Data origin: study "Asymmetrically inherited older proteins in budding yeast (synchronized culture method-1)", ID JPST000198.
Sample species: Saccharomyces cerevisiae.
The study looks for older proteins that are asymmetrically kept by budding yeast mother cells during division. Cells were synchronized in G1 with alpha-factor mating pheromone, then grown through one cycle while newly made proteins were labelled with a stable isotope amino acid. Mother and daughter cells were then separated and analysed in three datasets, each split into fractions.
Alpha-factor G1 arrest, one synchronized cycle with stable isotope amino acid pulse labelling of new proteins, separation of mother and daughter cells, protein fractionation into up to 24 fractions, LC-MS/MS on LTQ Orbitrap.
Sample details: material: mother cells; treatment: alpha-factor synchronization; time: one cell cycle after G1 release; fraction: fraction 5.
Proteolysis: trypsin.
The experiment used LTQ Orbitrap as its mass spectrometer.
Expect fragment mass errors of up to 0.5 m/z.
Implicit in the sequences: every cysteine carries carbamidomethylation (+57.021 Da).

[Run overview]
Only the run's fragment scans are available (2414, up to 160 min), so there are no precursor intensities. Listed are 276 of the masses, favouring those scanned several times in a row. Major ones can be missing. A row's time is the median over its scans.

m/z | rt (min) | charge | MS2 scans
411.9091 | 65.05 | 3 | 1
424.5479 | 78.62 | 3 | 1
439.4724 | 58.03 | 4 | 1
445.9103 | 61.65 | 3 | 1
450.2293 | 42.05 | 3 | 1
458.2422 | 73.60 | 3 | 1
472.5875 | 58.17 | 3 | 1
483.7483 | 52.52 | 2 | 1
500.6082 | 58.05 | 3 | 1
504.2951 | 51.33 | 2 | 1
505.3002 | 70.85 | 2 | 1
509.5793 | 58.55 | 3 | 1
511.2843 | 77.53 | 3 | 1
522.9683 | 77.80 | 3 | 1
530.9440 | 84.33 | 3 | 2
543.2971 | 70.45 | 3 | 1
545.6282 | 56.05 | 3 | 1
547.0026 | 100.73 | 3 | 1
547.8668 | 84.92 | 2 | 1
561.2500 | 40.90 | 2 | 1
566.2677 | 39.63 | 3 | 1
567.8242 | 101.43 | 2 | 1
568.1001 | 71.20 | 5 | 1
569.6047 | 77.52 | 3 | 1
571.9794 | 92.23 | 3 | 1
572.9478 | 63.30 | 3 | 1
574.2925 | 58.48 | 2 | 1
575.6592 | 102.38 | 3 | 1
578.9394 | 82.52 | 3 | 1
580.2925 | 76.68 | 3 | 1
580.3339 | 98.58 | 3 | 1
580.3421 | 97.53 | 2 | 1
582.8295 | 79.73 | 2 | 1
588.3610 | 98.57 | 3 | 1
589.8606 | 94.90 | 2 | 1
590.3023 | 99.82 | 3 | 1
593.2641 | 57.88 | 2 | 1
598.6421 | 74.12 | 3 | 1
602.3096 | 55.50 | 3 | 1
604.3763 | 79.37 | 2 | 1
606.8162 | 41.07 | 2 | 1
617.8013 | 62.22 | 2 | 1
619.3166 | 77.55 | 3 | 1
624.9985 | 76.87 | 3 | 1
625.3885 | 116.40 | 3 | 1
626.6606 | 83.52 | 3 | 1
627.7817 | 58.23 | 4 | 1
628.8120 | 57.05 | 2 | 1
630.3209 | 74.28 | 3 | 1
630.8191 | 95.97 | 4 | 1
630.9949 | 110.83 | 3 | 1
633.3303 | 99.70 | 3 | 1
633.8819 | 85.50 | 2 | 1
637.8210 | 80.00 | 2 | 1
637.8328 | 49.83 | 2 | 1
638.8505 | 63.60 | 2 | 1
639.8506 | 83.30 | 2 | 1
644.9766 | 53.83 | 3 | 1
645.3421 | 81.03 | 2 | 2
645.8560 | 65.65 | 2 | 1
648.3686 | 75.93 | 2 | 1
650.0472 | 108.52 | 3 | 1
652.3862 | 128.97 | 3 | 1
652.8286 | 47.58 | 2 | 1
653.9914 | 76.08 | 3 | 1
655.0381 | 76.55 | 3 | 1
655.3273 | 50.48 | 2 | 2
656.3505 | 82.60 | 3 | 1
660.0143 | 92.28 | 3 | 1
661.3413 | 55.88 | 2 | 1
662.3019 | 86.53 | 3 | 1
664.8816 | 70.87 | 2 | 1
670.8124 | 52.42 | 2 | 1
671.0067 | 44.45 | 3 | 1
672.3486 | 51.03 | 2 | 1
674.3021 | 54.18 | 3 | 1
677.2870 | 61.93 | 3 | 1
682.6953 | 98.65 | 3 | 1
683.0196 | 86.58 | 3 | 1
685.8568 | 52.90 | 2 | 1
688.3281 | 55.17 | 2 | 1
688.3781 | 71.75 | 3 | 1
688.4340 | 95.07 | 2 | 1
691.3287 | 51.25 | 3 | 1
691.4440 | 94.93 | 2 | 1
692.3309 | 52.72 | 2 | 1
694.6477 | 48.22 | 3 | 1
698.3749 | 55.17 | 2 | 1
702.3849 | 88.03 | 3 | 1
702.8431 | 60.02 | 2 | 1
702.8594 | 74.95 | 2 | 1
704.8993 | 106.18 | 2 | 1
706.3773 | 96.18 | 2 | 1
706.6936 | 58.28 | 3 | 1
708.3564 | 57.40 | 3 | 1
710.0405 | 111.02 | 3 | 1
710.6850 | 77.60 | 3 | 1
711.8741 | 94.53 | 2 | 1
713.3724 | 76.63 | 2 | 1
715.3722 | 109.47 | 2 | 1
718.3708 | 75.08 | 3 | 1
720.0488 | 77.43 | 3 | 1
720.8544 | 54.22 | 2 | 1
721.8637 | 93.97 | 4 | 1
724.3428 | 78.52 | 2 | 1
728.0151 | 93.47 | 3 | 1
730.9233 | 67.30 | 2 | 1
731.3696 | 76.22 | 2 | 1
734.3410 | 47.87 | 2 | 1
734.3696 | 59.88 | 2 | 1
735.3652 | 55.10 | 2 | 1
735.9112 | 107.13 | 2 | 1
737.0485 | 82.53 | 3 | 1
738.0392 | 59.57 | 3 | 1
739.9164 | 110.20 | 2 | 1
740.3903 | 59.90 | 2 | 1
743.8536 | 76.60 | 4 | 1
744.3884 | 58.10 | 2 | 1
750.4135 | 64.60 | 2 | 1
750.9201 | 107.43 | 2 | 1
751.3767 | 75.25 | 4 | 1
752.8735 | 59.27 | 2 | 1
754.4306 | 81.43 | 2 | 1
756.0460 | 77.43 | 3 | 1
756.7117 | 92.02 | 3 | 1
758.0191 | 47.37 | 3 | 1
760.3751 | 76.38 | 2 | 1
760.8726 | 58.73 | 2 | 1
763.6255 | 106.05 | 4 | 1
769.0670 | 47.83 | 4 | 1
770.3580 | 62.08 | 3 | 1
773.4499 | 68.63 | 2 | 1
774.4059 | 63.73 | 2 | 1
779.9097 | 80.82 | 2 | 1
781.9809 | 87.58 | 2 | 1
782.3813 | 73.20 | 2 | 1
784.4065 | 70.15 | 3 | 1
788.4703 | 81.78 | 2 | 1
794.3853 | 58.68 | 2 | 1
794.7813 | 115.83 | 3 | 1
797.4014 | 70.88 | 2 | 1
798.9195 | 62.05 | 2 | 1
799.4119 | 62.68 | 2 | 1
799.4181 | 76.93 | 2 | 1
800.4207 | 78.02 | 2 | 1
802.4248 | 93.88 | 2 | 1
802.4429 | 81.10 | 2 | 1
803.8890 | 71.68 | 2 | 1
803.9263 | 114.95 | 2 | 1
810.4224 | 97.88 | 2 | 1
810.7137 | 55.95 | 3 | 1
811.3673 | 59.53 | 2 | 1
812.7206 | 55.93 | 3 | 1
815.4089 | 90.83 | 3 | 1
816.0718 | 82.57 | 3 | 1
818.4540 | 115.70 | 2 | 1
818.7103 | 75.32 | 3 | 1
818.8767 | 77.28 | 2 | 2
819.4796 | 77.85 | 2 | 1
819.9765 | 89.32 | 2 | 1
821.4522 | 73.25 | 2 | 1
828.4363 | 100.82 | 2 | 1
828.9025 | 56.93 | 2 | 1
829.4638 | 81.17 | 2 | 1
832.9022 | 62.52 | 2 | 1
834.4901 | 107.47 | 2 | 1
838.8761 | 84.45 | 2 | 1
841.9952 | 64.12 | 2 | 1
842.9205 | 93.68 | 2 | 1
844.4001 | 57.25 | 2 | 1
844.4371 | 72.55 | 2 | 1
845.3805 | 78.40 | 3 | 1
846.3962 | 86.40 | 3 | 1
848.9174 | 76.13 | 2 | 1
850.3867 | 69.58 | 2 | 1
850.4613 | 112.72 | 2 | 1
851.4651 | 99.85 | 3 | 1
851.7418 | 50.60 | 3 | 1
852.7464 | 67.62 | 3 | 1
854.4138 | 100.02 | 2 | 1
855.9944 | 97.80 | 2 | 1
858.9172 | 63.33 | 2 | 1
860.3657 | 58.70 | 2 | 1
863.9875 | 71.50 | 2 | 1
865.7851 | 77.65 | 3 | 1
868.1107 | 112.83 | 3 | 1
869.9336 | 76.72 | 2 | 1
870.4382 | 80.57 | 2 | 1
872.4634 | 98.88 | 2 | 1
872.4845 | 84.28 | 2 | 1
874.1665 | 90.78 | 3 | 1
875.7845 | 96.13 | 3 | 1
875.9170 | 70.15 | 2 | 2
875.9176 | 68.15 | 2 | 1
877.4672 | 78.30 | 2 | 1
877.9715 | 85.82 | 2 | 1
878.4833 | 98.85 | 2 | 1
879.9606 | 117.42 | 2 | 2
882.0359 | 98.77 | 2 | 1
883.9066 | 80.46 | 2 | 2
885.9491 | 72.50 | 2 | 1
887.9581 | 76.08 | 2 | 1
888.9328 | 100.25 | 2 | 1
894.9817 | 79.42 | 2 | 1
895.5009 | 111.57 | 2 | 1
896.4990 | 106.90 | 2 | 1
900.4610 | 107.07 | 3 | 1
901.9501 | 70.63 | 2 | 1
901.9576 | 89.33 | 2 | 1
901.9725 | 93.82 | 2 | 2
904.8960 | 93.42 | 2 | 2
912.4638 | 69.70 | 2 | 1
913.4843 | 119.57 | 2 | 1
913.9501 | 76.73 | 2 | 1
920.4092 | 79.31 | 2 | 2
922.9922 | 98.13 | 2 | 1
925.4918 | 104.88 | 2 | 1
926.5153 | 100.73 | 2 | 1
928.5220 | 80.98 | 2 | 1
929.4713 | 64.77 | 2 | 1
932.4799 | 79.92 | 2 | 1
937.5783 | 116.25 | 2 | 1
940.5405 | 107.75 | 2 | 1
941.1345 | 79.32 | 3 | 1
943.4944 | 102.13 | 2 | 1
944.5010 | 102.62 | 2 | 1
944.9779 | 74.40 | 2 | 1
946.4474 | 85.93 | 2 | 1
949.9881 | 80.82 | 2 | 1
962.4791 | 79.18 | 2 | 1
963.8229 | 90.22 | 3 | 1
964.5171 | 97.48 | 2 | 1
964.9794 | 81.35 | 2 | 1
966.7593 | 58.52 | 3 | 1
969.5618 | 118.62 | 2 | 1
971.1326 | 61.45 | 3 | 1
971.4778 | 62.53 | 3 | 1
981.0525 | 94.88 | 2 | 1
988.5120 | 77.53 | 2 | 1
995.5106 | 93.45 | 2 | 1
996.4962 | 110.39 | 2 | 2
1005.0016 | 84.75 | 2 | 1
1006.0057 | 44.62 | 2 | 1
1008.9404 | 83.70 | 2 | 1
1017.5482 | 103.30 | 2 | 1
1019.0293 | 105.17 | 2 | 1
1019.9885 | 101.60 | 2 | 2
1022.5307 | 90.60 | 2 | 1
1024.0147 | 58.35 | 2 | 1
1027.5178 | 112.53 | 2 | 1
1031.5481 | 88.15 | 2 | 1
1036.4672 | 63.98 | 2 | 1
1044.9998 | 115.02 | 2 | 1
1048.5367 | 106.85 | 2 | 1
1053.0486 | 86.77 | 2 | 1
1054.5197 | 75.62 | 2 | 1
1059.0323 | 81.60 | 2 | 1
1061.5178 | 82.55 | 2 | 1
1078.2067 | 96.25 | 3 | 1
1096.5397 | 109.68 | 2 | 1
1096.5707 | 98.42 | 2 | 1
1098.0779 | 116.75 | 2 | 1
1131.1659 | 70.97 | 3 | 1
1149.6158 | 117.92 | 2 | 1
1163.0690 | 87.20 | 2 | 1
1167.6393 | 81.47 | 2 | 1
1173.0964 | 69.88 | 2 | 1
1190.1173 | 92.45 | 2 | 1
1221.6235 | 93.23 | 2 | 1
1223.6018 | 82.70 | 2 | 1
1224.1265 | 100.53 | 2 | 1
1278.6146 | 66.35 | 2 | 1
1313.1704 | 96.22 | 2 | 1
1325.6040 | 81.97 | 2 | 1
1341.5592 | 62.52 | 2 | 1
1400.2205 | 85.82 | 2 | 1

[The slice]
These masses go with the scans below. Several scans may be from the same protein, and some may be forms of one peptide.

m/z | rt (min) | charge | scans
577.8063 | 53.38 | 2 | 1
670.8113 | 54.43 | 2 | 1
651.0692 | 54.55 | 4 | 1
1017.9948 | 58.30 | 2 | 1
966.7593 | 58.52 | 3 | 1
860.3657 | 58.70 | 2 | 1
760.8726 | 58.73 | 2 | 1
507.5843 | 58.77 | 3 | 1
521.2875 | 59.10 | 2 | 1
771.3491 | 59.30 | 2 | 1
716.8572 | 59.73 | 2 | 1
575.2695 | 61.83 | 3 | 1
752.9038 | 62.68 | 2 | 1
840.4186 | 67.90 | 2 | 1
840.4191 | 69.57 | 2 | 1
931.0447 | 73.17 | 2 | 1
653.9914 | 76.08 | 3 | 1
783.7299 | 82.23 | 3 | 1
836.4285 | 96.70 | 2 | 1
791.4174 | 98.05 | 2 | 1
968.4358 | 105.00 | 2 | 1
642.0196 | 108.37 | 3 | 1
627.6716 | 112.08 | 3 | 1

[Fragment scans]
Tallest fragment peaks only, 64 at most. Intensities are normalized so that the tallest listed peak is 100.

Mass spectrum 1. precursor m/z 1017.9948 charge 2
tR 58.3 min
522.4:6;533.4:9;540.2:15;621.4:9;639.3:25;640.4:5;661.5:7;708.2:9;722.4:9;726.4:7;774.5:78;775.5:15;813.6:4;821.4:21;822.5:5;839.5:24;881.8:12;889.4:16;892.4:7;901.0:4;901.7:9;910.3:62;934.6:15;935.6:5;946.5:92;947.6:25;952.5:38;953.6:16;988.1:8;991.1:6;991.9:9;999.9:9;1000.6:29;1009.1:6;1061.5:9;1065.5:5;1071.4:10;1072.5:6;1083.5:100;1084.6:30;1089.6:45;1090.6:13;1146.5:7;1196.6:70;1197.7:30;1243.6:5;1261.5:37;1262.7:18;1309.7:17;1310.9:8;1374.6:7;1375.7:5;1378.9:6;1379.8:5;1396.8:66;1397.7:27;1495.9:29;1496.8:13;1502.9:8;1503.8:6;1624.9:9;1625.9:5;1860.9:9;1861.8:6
Putative peptide: SEGHEVSILHGDLQTQER 99%
Peak identities: 533.4 y4 | 661.5 y5 | 774.5 y6 | 889.4 y7 | 946.5 y8 | 1083.5 y9 | 1196.6 y10 | 1309.7 y11 | 1396.8 y12 | 1495.9 y13 | 1624.9 y14 | 881.8 y15 2+ | 910.3 y16 2+ | 540.2 b5 | 639.3 b6 | 726.4 b7 | 839.5 b8 | 952.5 b9 | 1089.6 b10 | 1146.5 b11 | 1261.5 b12 | 1374.6 b13 | 1502.9 b14 | 1860.9 b17 | 1065.5 y9-H2O | 1378.9 y12-H2O | 901.0 y16-H2O 2+ | 621.4 b6-H2O | 821.4 b8-H2O | 934.6 b9-H2O | 1243.6 b12-H2O | 1061.5 a10 | 1009.1 parent-H2O 2+ | 640.4 b6 isotope | 775.5 y6 isotope | 822.5 b8-H2O isotope | 935.6 b9-H2O isotope | 947.6 y8 isotope | 953.6 b9 isotope | 1084.6 y9 isotope | 1090.6 b10 isotope | 1197.7 y10 isotope | 1262.7 b12 isotope | 1310.9 y11 isotope | 1375.7 b13 isotope | 1397.7 y12 isotope | 1496.8 y13 isotope | 1503.8 b14 isotope | 1625.9 y14 isotope | 1861.8 b17 isotope

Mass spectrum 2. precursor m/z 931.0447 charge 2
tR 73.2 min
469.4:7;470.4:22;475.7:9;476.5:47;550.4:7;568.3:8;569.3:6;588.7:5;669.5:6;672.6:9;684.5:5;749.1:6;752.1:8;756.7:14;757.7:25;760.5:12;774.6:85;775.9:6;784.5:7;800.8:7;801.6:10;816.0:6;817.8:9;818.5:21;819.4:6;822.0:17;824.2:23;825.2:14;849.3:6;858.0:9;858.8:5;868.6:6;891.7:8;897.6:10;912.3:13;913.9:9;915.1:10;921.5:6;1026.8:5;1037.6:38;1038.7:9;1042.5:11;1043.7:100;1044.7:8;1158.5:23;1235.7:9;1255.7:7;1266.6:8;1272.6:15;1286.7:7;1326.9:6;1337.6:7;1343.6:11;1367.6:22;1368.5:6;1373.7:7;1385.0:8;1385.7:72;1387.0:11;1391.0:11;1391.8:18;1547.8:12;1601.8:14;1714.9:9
Putative peptide: unassigned

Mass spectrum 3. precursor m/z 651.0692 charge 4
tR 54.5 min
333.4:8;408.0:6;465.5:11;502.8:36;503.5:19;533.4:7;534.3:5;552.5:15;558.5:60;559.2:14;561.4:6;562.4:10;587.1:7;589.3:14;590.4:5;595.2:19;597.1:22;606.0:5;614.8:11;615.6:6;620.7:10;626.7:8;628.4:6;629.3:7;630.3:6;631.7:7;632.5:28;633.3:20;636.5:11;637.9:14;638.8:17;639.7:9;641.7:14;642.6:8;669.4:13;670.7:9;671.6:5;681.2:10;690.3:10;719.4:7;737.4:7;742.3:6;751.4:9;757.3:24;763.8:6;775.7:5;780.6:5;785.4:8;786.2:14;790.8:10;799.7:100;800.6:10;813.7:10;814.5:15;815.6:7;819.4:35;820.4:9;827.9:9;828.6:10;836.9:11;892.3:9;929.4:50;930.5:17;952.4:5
Putative peptide: REYLHDDSRPVNDGKEELDSVK 99%
Peak identities: 333.4 y3 | 561.4 y5 | 690.3 y6 | 819.4 y7 | 502.8 y9 2+ | 836.9 y15 2+ | 558.5 y15 3+ | 562.4 b4 | 814.5 b6 | 929.4 b7 | 799.7 b13 2+ | 892.3 b15 2+ | 595.2 b15 3+ | 757.3 b19 3+ | 815.6 b6 isotope | 820.4 y7 isotope | 930.5 b7 isotope

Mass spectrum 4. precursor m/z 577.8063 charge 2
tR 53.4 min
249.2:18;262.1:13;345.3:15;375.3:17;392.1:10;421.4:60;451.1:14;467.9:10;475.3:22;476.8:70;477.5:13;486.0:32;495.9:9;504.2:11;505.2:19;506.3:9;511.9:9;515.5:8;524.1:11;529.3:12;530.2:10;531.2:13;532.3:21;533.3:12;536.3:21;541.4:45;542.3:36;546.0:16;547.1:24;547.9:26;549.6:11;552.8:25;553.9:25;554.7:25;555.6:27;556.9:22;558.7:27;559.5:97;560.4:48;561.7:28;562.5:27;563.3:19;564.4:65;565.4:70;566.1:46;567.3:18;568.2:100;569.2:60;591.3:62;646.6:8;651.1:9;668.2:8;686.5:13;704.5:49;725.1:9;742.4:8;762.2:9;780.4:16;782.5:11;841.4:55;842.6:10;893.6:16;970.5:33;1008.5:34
Putative peptide: ALEHLSEIDK 99%
Peak identities: 262.1 y2 | 375.3 y3 | 504.2 y4 | 591.3 y5 | 704.5 y6 | 841.4 y7 | 421.4 y7 2+ | 970.5 y8 | 486.0 y8 2+ | 564.4 b5 | 780.4 b7 | 893.6 b8 | 1008.5 b9 | 842.6 y7 isotope

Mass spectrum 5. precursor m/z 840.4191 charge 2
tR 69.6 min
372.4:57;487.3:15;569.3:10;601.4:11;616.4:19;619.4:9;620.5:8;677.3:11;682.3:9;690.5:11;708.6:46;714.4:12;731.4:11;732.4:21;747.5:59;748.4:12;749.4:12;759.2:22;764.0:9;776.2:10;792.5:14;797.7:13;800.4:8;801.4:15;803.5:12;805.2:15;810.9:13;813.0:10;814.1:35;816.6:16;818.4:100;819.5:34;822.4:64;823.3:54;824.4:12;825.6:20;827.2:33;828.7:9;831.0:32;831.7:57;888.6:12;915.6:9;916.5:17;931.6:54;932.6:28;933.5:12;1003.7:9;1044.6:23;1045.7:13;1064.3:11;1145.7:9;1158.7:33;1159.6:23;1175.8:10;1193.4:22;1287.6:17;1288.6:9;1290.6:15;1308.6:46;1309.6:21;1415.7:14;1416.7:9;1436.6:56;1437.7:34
Putative peptide: no reliable match

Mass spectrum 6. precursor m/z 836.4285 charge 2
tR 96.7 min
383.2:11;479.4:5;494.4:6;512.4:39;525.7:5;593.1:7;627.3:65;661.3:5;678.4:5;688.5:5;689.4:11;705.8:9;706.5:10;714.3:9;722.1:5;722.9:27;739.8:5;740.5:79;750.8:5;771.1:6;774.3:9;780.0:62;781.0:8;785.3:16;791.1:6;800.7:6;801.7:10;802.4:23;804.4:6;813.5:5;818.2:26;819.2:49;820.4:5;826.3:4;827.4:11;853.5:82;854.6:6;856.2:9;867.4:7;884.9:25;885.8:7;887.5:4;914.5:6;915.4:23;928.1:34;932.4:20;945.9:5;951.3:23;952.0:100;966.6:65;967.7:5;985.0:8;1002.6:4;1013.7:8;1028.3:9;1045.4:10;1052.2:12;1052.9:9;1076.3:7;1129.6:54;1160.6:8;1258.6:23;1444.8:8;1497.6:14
Putative peptide: INWEYIIIDEAHR 99%
Peak identities: 383.2 y3 | 512.4 y4 | 627.3 y5 | 740.5 y6 | 853.5 y7 | 966.6 y8 | 1129.6 y9 | 1258.6 y10 | 1444.8 y11 | 722.9 y11 2+ | 780.0 y12 2+ | 706.5 b5 | 819.2 b6 | 932.4 b7 | 1045.4 b8 | 1160.6 b9 | 1497.6 b12 | 494.4 y4-H2O | 688.5 b5-H2O | 689.4 b5-NH3 | 802.4 b6-NH3 | 914.5 b7-H2O | 915.4 b7-NH3 | 678.4 a5 | 827.4 parent-H2O 2+ | 854.6 y7 isotope | 967.7 y8 isotope

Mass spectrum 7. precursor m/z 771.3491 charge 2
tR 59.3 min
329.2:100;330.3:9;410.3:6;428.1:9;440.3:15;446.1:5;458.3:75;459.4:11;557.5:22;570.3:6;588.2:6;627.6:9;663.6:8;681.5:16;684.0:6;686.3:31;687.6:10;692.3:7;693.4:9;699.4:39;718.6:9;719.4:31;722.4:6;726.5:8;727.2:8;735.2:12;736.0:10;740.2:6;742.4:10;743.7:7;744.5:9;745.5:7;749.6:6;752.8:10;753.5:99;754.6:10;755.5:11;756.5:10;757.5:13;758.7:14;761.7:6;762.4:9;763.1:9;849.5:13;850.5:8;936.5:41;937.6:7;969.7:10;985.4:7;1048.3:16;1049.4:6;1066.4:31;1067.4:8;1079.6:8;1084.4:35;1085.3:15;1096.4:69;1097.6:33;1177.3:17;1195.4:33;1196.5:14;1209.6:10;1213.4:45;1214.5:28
Putative peptide: ASSSICSYEVEPGR 99%
Peak identities: 329.2 y3 | 458.3 y4 | 557.5 y5 | 686.3 y6 | 849.5 y7 | 936.5 y8 | 1096.4 y9 | 1209.6 y10 | 692.3 y12 2+ | 446.1 b5 | 693.4 b7 | 985.4 b9 | 1084.4 b10 | 1213.4 b11 | 440.3 y4-H2O | 1079.6 y9-NH3 | 428.1 b5-H2O | 588.2 b6-H2O | 762.4 parent-H2O 2+ | 459.4 y4 isotope | 850.5 y7 isotope | 937.6 y8 isotope | 1085.3 b10 isotope | 1097.6 y9 isotope | 1214.5 b11 isotope

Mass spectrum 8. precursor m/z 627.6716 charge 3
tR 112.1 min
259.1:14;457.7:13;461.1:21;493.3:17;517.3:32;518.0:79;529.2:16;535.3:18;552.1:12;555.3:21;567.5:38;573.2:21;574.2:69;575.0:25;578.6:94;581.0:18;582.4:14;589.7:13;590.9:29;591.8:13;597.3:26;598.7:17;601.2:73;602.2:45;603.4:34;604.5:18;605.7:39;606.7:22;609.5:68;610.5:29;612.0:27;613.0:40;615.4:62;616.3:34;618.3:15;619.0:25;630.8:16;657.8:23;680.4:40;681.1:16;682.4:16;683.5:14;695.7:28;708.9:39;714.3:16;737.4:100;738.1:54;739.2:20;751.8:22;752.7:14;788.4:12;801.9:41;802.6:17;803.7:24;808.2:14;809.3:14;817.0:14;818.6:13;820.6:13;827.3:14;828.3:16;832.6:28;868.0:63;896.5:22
Putative peptide: FTAPSVVLVASELYEGAK 90%
Peak identities: 567.5 y5 | 680.4 y6 | 896.5 y8 | 817.0 y16 2+ | 603.4 b6 | 493.3 b10 2+ | 832.6 b16 2+ | 604.5 b6 isotope

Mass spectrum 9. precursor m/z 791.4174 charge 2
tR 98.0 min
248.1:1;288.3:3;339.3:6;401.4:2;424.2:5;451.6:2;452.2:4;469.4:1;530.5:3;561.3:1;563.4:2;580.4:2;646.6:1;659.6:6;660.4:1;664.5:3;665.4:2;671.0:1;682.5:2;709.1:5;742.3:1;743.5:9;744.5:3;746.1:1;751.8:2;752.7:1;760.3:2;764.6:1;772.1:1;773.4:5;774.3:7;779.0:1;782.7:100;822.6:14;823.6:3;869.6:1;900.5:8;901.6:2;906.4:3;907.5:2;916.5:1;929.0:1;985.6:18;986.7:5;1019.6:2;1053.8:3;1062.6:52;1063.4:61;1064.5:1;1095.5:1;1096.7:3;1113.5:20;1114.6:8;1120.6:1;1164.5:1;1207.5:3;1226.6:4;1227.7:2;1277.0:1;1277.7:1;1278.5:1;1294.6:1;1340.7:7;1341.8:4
Putative peptide: QLNIQYYEEILR 99%
Peak identities: 288.3 y2 | 530.5 y4 | 659.6 y5 | 822.6 y6 | 985.6 y7 | 1113.5 y8 | 1226.6 y9 | 1340.7 y10 | 1096.7 y8-NH3 | 339.3 b3-NH3 | 452.2 b4-NH3 | 580.4 b5-NH3 | 743.5 b6-NH3 | 906.4 b7-NH3 | 782.7 parent-H2O 2+ | 660.4 y5 isotope | 744.5 b6-NH3 isotope | 823.6 y6 isotope | 907.5 b7-NH3 isotope | 986.7 y7 isotope | 1114.6 y8 isotope | 1227.7 y9 isotope | 1341.8 y10 isotope

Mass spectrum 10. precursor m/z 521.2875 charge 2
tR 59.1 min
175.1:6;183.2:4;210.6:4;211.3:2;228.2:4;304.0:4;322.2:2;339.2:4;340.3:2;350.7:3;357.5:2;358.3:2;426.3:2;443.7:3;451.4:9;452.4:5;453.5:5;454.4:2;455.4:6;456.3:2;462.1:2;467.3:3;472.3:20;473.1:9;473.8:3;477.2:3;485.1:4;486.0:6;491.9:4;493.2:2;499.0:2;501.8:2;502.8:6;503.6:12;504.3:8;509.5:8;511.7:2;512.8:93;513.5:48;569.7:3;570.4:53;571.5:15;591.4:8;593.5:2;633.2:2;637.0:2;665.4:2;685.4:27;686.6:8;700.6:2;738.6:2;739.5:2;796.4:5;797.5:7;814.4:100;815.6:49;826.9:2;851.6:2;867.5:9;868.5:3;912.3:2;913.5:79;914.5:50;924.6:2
Putative peptide: GALDDGPKLR 98%
Peak identities: 175.1 y1 | 513.5 y4 | 570.4 y5 | 685.4 y6 | 913.5 y8 | 472.3 b5 | 867.5 b9 | 339.2 b4-H2O | 571.5 y5 isotope | 686.6 y6 isotope | 868.5 b9 isotope | 914.5 y8 isotope

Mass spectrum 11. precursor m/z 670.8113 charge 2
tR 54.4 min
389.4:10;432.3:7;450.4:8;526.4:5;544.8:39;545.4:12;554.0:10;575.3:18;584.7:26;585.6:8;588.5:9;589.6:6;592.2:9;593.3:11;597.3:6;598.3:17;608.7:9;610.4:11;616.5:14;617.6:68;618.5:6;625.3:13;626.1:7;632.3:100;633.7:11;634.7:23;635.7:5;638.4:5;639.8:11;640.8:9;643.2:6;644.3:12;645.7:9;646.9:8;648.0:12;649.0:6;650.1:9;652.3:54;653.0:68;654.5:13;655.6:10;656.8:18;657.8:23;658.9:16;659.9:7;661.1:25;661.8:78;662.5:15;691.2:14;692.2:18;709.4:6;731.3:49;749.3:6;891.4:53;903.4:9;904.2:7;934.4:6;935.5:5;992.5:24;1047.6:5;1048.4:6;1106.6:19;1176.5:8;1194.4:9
Putative peptide: FSNTCVGGEIEK 99%
Peak identities: 575.3 y5 | 632.3 y6 | 731.3 y7 | 891.4 y8 | 992.5 y9 | 1106.6 y10 | 554.0 y10 2+ | 597.3 y11 2+ | 450.4 b4 | 610.4 b5 | 709.4 b6 | 1194.4 b11 | 544.8 y10-H2O 2+ | 432.3 b4-H2O | 592.2 b5-H2O | 593.3 b5-NH3 | 691.2 b6-H2O | 692.2 b6-NH3 | 749.3 b7-NH3 | 934.4 b9-H2O | 1047.6 b10-H2O | 1048.4 b10-NH3 | 661.8 parent-H2O 2+

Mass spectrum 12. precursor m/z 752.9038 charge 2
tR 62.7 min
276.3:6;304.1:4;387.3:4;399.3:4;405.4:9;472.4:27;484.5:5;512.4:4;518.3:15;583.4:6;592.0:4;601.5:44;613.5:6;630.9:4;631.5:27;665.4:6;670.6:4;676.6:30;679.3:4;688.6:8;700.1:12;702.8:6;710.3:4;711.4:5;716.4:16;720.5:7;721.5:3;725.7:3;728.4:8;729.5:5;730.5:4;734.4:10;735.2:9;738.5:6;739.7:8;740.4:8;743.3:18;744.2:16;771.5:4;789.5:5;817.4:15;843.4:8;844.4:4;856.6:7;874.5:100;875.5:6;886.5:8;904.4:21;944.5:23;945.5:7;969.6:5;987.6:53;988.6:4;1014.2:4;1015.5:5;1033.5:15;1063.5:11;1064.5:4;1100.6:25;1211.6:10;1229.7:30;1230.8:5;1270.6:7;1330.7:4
Putative peptide: FKEILGTDEPTVR 99%
Peak identities: 472.4 y4 | 601.5 y5 | 716.4 y6 | 817.4 y7 | 874.5 y8 | 987.6 y9 | 1100.6 y10 | 1229.7 y11 | 276.3 b2 | 405.4 b3 | 518.3 b4 | 631.5 b5 | 688.6 b6 | 789.5 b7 | 904.4 b8 | 1033.5 b9 | 1330.7 b12 | 583.4 y5-H2O | 856.6 y8-H2O | 969.6 y9-H2O | 387.3 b3-H2O | 613.5 b5-H2O | 771.5 b7-H2O | 886.5 b8-H2O | 1015.5 b9-H2O | 875.5 y8 isotope | 988.6 y9 isotope | 1230.8 y11 isotope

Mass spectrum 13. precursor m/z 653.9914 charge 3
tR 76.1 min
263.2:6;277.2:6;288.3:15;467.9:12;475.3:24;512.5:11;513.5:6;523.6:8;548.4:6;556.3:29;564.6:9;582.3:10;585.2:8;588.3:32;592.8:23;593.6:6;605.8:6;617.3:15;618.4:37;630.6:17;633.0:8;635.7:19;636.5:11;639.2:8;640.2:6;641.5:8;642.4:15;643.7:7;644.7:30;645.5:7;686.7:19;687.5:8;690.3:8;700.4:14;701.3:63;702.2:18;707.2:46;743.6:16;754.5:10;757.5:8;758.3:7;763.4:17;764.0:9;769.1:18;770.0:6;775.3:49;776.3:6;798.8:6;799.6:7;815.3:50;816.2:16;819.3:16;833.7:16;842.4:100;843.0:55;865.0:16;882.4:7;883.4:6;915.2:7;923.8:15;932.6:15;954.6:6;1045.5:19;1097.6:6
Putative peptide: IYSALIDGHCEILENGR 99%
Peak identities: 475.3 y4 | 588.3 y5 | 701.3 y6 | 564.6 y9 2+ | 592.8 y10 2+ | 707.2 y12 2+ | 763.4 y13 2+ | 842.4 y15 2+ | 923.8 y16 2+ | 277.2 b2 | 548.4 b5 | 630.6 b11 2+ | 686.7 b12 2+ | 743.6 b13 2+ | 865.0 b15 2+ | 641.5 y11-H2O 2+ | 754.5 y13-H2O 2+ | 702.2 y6 isotope

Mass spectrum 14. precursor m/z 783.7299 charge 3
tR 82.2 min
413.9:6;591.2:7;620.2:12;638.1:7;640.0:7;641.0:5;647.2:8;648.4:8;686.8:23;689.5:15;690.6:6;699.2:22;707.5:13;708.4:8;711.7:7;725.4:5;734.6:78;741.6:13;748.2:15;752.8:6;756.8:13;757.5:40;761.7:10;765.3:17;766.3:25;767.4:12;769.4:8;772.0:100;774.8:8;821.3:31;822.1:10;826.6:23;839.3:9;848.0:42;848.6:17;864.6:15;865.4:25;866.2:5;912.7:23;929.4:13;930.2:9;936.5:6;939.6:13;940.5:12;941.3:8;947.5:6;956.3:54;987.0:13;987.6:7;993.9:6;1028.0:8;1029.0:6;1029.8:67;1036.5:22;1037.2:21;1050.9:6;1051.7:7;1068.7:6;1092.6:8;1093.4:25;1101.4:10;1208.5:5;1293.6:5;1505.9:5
Putative peptide: QYFSEQVATQEVIHSENVIK 99%
Peak identities: 689.5 y6 | 826.6 y7 | 413.9 y7 2+ | 939.6 y8 | 648.4 y11 2+ | 699.2 y12 2+ | 734.6 y13 2+ | 848.0 y15 2+ | 912.7 y16 2+ | 956.3 y17 2+ | 1029.8 y18 2+ | 686.8 y18 3+ | 725.4 y13-H2O 2+ | 765.3 b6-H2O | 766.3 b6-NH3 | 936.5 b8-NH3 | 1293.6 b11-H2O | 647.2 b11-H2O 2+ | 987.0 b17-H2O 2+ | 865.4 b7-NH3 or b15-H2O 2+ | 1036.5 b9-H2O or b18-H2O 2+ | 690.6 y6 isotope | 767.4 b6-NH3 isotope

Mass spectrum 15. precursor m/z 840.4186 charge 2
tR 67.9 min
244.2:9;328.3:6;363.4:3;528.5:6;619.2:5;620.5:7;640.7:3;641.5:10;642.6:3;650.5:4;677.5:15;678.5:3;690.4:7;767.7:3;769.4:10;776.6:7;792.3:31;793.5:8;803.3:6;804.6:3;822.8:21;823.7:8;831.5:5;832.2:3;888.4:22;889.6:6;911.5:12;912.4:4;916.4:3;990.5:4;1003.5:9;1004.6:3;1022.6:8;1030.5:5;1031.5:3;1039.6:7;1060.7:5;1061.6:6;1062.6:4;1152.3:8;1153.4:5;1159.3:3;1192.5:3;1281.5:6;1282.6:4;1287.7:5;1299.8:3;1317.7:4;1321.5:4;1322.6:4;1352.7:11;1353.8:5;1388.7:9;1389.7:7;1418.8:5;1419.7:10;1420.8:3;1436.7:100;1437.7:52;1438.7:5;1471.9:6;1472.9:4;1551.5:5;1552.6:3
Putative peptide: KYTGAENLLAMEDPK 99%
Peak identities: 244.2 y2 | 619.2 y5 | 690.4 y6 | 916.4 y8 | 1030.5 y9 | 1287.7 y12 | 1388.7 y13 | 776.6 y14 2+ | 650.5 b6 | 990.5 b9 | 1061.6 b10 | 1192.5 b11 | 1436.7 b13 | 1419.7 b13-NH3 | 831.5 parent-H2O 2+ | 1031.5 y9 isotope | 1062.6 b10 isotope | 1389.7 y13 isotope | 1420.8 b13-NH3 isotope | 1437.7 b13 isotope

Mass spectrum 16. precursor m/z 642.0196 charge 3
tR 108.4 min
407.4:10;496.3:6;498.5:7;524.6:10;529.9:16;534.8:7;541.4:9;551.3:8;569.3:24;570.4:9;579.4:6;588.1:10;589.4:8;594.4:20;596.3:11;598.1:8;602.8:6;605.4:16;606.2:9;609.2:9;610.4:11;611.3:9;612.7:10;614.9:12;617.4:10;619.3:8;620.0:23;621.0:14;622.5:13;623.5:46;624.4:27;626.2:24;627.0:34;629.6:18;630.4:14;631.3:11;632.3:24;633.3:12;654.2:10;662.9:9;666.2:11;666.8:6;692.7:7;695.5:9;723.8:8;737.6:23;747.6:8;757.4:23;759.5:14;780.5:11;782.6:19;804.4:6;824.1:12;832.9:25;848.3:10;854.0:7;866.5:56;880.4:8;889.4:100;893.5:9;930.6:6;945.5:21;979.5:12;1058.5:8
Putative peptide: KGELILQYLEDSQFLK 99%
Peak identities: 407.4 y3 | 622.5 y5 | 737.6 y6 | 866.5 y7 | 979.5 y8 | 692.7 y11 2+ | 541.4 b5 | 782.6 b7 | 945.5 b8 | 529.9 b9 2+ | 594.4 b10 2+ | 695.5 b12 2+ | 759.5 b13 2+ | 889.4 b15 2+ | 605.4 y5-NH3 | 627.0 y10-H2O 2+

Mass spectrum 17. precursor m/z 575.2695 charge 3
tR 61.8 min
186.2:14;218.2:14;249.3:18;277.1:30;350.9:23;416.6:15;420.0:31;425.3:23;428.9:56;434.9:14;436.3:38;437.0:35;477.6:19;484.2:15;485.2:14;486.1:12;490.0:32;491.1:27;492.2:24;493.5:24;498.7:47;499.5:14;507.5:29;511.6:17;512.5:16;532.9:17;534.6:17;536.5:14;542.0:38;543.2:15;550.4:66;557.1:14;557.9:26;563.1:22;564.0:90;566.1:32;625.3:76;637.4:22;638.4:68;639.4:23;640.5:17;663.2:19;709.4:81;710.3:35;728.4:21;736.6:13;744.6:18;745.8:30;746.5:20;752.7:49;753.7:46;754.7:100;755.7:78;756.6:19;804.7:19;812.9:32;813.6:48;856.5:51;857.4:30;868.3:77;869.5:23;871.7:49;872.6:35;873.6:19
Putative peptide: SEFHNIQNEYESVK 90%
Peak identities: 625.3 y5 | 868.3 y7 | 434.9 y7 2+ | 498.7 y8 2+ | 754.7 y12 2+ | 728.4 b6 | 856.5 b7 | 428.9 b7 2+ | 550.4 b9 2+ | 857.4 b7 isotope

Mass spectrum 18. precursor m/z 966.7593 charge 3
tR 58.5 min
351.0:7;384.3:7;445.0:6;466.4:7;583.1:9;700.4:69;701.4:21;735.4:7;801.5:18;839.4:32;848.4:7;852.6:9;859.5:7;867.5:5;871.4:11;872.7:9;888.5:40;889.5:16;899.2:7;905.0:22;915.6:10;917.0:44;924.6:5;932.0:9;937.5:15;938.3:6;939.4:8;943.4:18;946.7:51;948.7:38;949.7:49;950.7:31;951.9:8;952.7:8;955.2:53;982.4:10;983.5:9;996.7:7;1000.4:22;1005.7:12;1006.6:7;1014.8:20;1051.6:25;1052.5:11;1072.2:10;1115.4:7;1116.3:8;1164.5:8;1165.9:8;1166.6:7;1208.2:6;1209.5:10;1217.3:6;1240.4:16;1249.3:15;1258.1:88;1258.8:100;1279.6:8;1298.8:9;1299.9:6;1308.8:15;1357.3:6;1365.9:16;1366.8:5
Putative peptide: APNTPSTSDEPSSSSSSDLYSTPHYQR 99%
Peak identities: 466.4 y3 | 700.4 y5 | 351.0 y5 2+ | 801.5 y6 | 888.5 y7 | 445.0 y7 2+ | 1051.6 y8 | 1164.5 y9 | 583.1 y9 2+ | 1279.6 y10 | 949.7 y17 2+ | 1014.8 y18 2+ | 1072.2 y19 2+ | 1115.4 y20 2+ | 1209.5 y22 2+ | 1258.1 y23 2+ | 839.4 y23 3+ | 1308.8 y24 2+ | 1365.9 y25 2+ | 943.4 y26 3+ | 384.3 b4 | 871.4 b9 | 1000.4 b10 | 924.6 b19 2+ | 1217.3 b24 2+ | 1298.8 b25 2+ | 1249.3 y23-H2O 2+ | 982.4 b10-H2O | 915.6 b19-H2O 2+ | 1208.2 b24-H2O 2+ | 701.4 y5 isotope | 889.5 y7 isotope | 1052.5 y8 isotope

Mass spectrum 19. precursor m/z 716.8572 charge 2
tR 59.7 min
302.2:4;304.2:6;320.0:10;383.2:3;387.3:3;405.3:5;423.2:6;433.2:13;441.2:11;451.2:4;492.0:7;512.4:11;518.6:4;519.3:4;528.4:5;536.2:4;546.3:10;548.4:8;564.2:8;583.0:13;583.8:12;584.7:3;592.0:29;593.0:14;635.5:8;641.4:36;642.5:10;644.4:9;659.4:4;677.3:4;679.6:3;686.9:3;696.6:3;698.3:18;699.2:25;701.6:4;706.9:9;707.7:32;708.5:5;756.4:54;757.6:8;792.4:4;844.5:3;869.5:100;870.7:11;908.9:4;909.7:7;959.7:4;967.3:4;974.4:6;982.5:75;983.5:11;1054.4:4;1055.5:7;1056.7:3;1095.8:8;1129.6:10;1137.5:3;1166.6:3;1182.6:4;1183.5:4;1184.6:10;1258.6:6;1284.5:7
Putative peptide: YSSIIIDEAHER 99%
Peak identities: 304.2 y2 | 441.2 y3 | 512.4 y4 | 641.4 y5 | 756.4 y6 | 869.5 y7 | 982.5 y8 | 492.0 y8 2+ | 548.4 y9 2+ | 1182.6 y10 | 592.0 y10 2+ | 635.5 y11 2+ | 451.2 b4 | 564.2 b5 | 677.3 b6 | 792.4 b7 | 1129.6 b10 | 1258.6 b11 | 583.0 y10-H2O 2+ | 433.2 b4-H2O | 546.3 b5-H2O | 659.4 b6-H2O | 707.7 parent-H2O 2+ | 642.5 y5 isotope | 870.7 y7 isotope | 983.5 y8 isotope

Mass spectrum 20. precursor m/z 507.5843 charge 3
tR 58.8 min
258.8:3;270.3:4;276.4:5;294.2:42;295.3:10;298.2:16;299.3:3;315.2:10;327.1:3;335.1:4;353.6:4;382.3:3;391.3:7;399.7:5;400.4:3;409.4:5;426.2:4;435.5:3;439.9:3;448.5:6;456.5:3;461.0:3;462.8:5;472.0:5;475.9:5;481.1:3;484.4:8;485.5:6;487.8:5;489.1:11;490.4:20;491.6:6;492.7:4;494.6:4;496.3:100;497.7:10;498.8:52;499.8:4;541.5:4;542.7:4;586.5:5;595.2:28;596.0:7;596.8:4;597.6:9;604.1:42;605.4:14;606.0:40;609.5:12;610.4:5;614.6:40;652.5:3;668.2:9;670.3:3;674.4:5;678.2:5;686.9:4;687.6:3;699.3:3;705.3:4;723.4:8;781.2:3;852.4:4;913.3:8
Putative peptide: WKPEQENTVDFK 99%
Peak identities: 294.2 y2 | 409.4 y3 | 609.5 y5 | 723.4 y6 | 852.4 y7 | 604.1 y10 2+ | 668.2 y11 2+ | 315.2 b2 | 614.6 b10 2+ | 490.4 y4-H2O | 298.2 b2-NH3 | 595.2 y10-H2O 2+ or y10-NH3 2+ | 610.4 y5 isotope

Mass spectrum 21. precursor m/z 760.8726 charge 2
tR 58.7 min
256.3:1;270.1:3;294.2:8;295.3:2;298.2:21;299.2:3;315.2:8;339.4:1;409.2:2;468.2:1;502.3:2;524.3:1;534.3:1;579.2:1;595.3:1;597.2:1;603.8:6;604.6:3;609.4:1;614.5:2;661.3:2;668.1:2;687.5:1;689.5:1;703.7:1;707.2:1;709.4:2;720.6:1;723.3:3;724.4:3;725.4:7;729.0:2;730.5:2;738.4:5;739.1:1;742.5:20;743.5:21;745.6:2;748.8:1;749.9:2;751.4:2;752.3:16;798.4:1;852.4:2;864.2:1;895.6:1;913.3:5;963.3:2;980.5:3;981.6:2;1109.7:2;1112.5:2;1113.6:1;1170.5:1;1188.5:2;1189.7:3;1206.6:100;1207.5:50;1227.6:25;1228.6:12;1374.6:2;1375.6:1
Same neutral mass as scan 20, at another charge and at about the same time. Shared peaks include scan 20's b2, y2, y3, y6, y10 2+ and y11 2+.
Putative peptide: WKPEQENTVDFK 99%
Peak identities: 294.2 y2 | 409.2 y3 | 723.3 y6 | 980.5 y8 | 1206.6 y10 | 603.8 y10 2+ | 668.1 y11 2+ | 315.2 b2 | 798.4 b6 | 1112.5 b9 | 1227.6 b10 | 1374.6 b11 | 1188.5 y10-H2O | 1189.7 y10-NH3 | 298.2 b2-NH3 | 981.6 y8 isotope | 1113.6 b9 isotope | 1207.5 y10 isotope | 1228.6 b10 isotope | 1375.6 b11 isotope

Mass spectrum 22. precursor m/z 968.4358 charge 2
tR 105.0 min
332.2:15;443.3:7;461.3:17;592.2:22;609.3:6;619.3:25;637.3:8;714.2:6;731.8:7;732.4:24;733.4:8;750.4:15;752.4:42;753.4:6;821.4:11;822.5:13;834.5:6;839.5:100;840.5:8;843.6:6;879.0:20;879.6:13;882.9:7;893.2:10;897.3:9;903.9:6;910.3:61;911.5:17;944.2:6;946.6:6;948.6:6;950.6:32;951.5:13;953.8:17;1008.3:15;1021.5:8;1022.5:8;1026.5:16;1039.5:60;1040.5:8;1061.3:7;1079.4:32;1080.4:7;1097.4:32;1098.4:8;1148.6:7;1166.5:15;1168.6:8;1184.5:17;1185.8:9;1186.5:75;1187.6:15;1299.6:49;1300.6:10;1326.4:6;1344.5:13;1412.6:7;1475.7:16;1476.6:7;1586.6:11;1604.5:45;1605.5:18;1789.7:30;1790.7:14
Putative peptide: SYSWLLFEASCMEGQK 99%
Peak identities: 332.2 y3 | 461.3 y4 | 592.2 y5 | 752.4 y6 | 839.5 y7 | 910.3 y8 | 1039.5 y9 | 1186.5 y10 | 1299.6 y11 | 1412.6 y12 | 843.6 y14 2+ | 637.3 b5 | 750.4 b6 | 897.3 b7 | 1026.5 b8 | 1097.4 b9 | 1184.5 b10 | 1344.5 b11 | 1475.7 b12 | 1604.5 b13 | 1789.7 b15 | 443.3 y4-H2O | 821.4 y7-H2O | 1021.5 y9-H2O | 1022.5 y9-NH3 | 1168.6 y10-H2O | 834.5 y14-H2O 2+ | 619.3 b5-H2O | 732.4 b6-H2O | 1008.3 b8-H2O | 1079.4 b9-H2O | 1166.5 b10-H2O | 1326.4 b11-H2O | 1586.6 b13-H2O | 609.3 a5 | 733.4 b6-H2O isotope | 753.4 y6 isotope | 840.5 y7 isotope | 911.5 y8 isotope | 1040.5 y9 isotope | 1080.4 b9-H2O isotope | 1098.4 b9 isotope | 1187.6 y10 isotope | 1300.6 y11 isotope | 1476.6 b12 isotope | 1605.5 b13 isotope | 1790.7 b15 isotope

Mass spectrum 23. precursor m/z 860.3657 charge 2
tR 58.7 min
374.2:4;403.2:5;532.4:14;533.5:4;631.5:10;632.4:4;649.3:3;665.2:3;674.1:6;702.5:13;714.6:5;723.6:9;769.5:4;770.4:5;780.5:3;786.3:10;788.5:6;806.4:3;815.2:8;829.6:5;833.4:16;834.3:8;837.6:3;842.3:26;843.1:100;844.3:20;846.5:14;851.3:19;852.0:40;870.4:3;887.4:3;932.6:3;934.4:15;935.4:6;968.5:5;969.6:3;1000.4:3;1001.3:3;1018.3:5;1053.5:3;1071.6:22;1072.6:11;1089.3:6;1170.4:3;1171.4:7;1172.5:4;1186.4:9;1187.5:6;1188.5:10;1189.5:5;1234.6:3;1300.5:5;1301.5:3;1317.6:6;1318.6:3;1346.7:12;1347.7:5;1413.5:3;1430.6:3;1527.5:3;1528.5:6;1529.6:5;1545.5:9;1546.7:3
Putative peptide: CNVCDHTMAVEIDR 99%
Peak identities: 403.2 y3 | 532.4 y4 | 631.5 y5 | 702.5 y6 | 833.4 y7 | 934.4 y8 | 1071.6 y9 | 1186.4 y10 | 1346.7 y11 | 674.1 y11 2+ | 723.6 y12 2+ | 780.5 y13 2+ | 374.2 b3 | 649.3 b5 | 786.3 b6 | 887.4 b7 | 1018.3 b8 | 1089.3 b9 | 1188.5 b10 | 1317.6 b11 | 1430.6 b12 | 1545.5 b13 | 1053.5 y9-H2O | 870.4 b7-NH3 | 1000.4 b8-H2O | 1001.3 b8-NH3 | 1170.4 b10-H2O | 1171.4 b10-NH3 | 1300.5 b11-NH3 | 1413.5 b12-NH3 | 851.3 parent-H2O 2+ | 533.5 y4 isotope | 834.3 y7 isotope | 935.4 y8 isotope | 1072.6 y9 isotope | 1172.5 b10-NH3 isotope | 1187.5 y10 isotope | 1189.5 b10 isotope | 1301.5 b11-NH3 isotope | 1318.6 b11 isotope | 1347.7 y11 isotope | 1546.7 b13 isotope

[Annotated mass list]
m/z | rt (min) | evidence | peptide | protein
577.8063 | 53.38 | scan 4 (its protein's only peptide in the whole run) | ALEHLSEIDK | IKI3 (rests on one peptide)
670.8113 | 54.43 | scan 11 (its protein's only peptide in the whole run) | FSNTCVGGEIEK | TGL5 (rests on one peptide)
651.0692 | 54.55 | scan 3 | REYLHDDSRPVNDGKEELDSVK | CHS1
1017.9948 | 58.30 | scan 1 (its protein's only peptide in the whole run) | SEGHEVSILHGDLQTQER | DBP5 (rests on one peptide)
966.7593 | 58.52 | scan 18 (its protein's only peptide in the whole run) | APNTPSTSDEPSSSSSSDLYSTPHYQR | MDS3 (rests on one peptide)
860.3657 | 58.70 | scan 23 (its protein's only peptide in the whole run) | CNVCDHTMAVEIDR | MCM4 (rests on one peptide)
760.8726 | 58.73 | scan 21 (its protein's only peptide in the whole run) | WKPEQENTVDFK | CEG1 (rests on one peptide)
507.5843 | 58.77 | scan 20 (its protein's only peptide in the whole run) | WKPEQENTVDFK | CEG1 (rests on one peptide)
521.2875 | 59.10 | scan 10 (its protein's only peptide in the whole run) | GALDDGPKLR | NTO1 (rests on one peptide)
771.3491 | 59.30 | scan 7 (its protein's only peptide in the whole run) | ASSSICSYEVEPGR | YLL054C (rests on one peptide)
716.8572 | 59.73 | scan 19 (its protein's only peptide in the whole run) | YSSIIIDEAHER | ECM16 (rests on one peptide)
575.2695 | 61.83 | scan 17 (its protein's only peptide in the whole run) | SEFHNIQNEYESVK | FMP32 (rests on one peptide)
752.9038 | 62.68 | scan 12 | FKEILGTDEPTVR | PGM1
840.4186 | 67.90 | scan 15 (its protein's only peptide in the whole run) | KYTGAENLLAMEDPK | MAP2 (rests on one peptide)
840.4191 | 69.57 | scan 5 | unlabelled | -
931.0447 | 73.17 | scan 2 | unlabelled | -
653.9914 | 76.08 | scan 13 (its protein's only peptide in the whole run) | IYSALIDGHCEILENGR | GSC2 (rests on one peptide)
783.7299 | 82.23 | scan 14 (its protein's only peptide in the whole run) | QYFSEQVATQEVIHSENVIK | SEC10 (rests on one peptide)
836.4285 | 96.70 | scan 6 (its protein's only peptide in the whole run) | INWEYIIIDEAHR | ISW1 (rests on one peptide)
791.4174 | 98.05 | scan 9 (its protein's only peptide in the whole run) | QLNIQYYEEILR | SPP1 (rests on one peptide)
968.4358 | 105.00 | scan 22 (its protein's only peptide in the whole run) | SYSWLLFEASCMEGQK | NUP85 (rests on one peptide)
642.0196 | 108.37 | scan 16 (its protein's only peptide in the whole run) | KGELILQYLEDSQFLK | ENT5 (rests on one peptide)
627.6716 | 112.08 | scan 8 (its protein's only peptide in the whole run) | FTAPSVVLVASELYEGAK | CFT1 (rests on one peptide)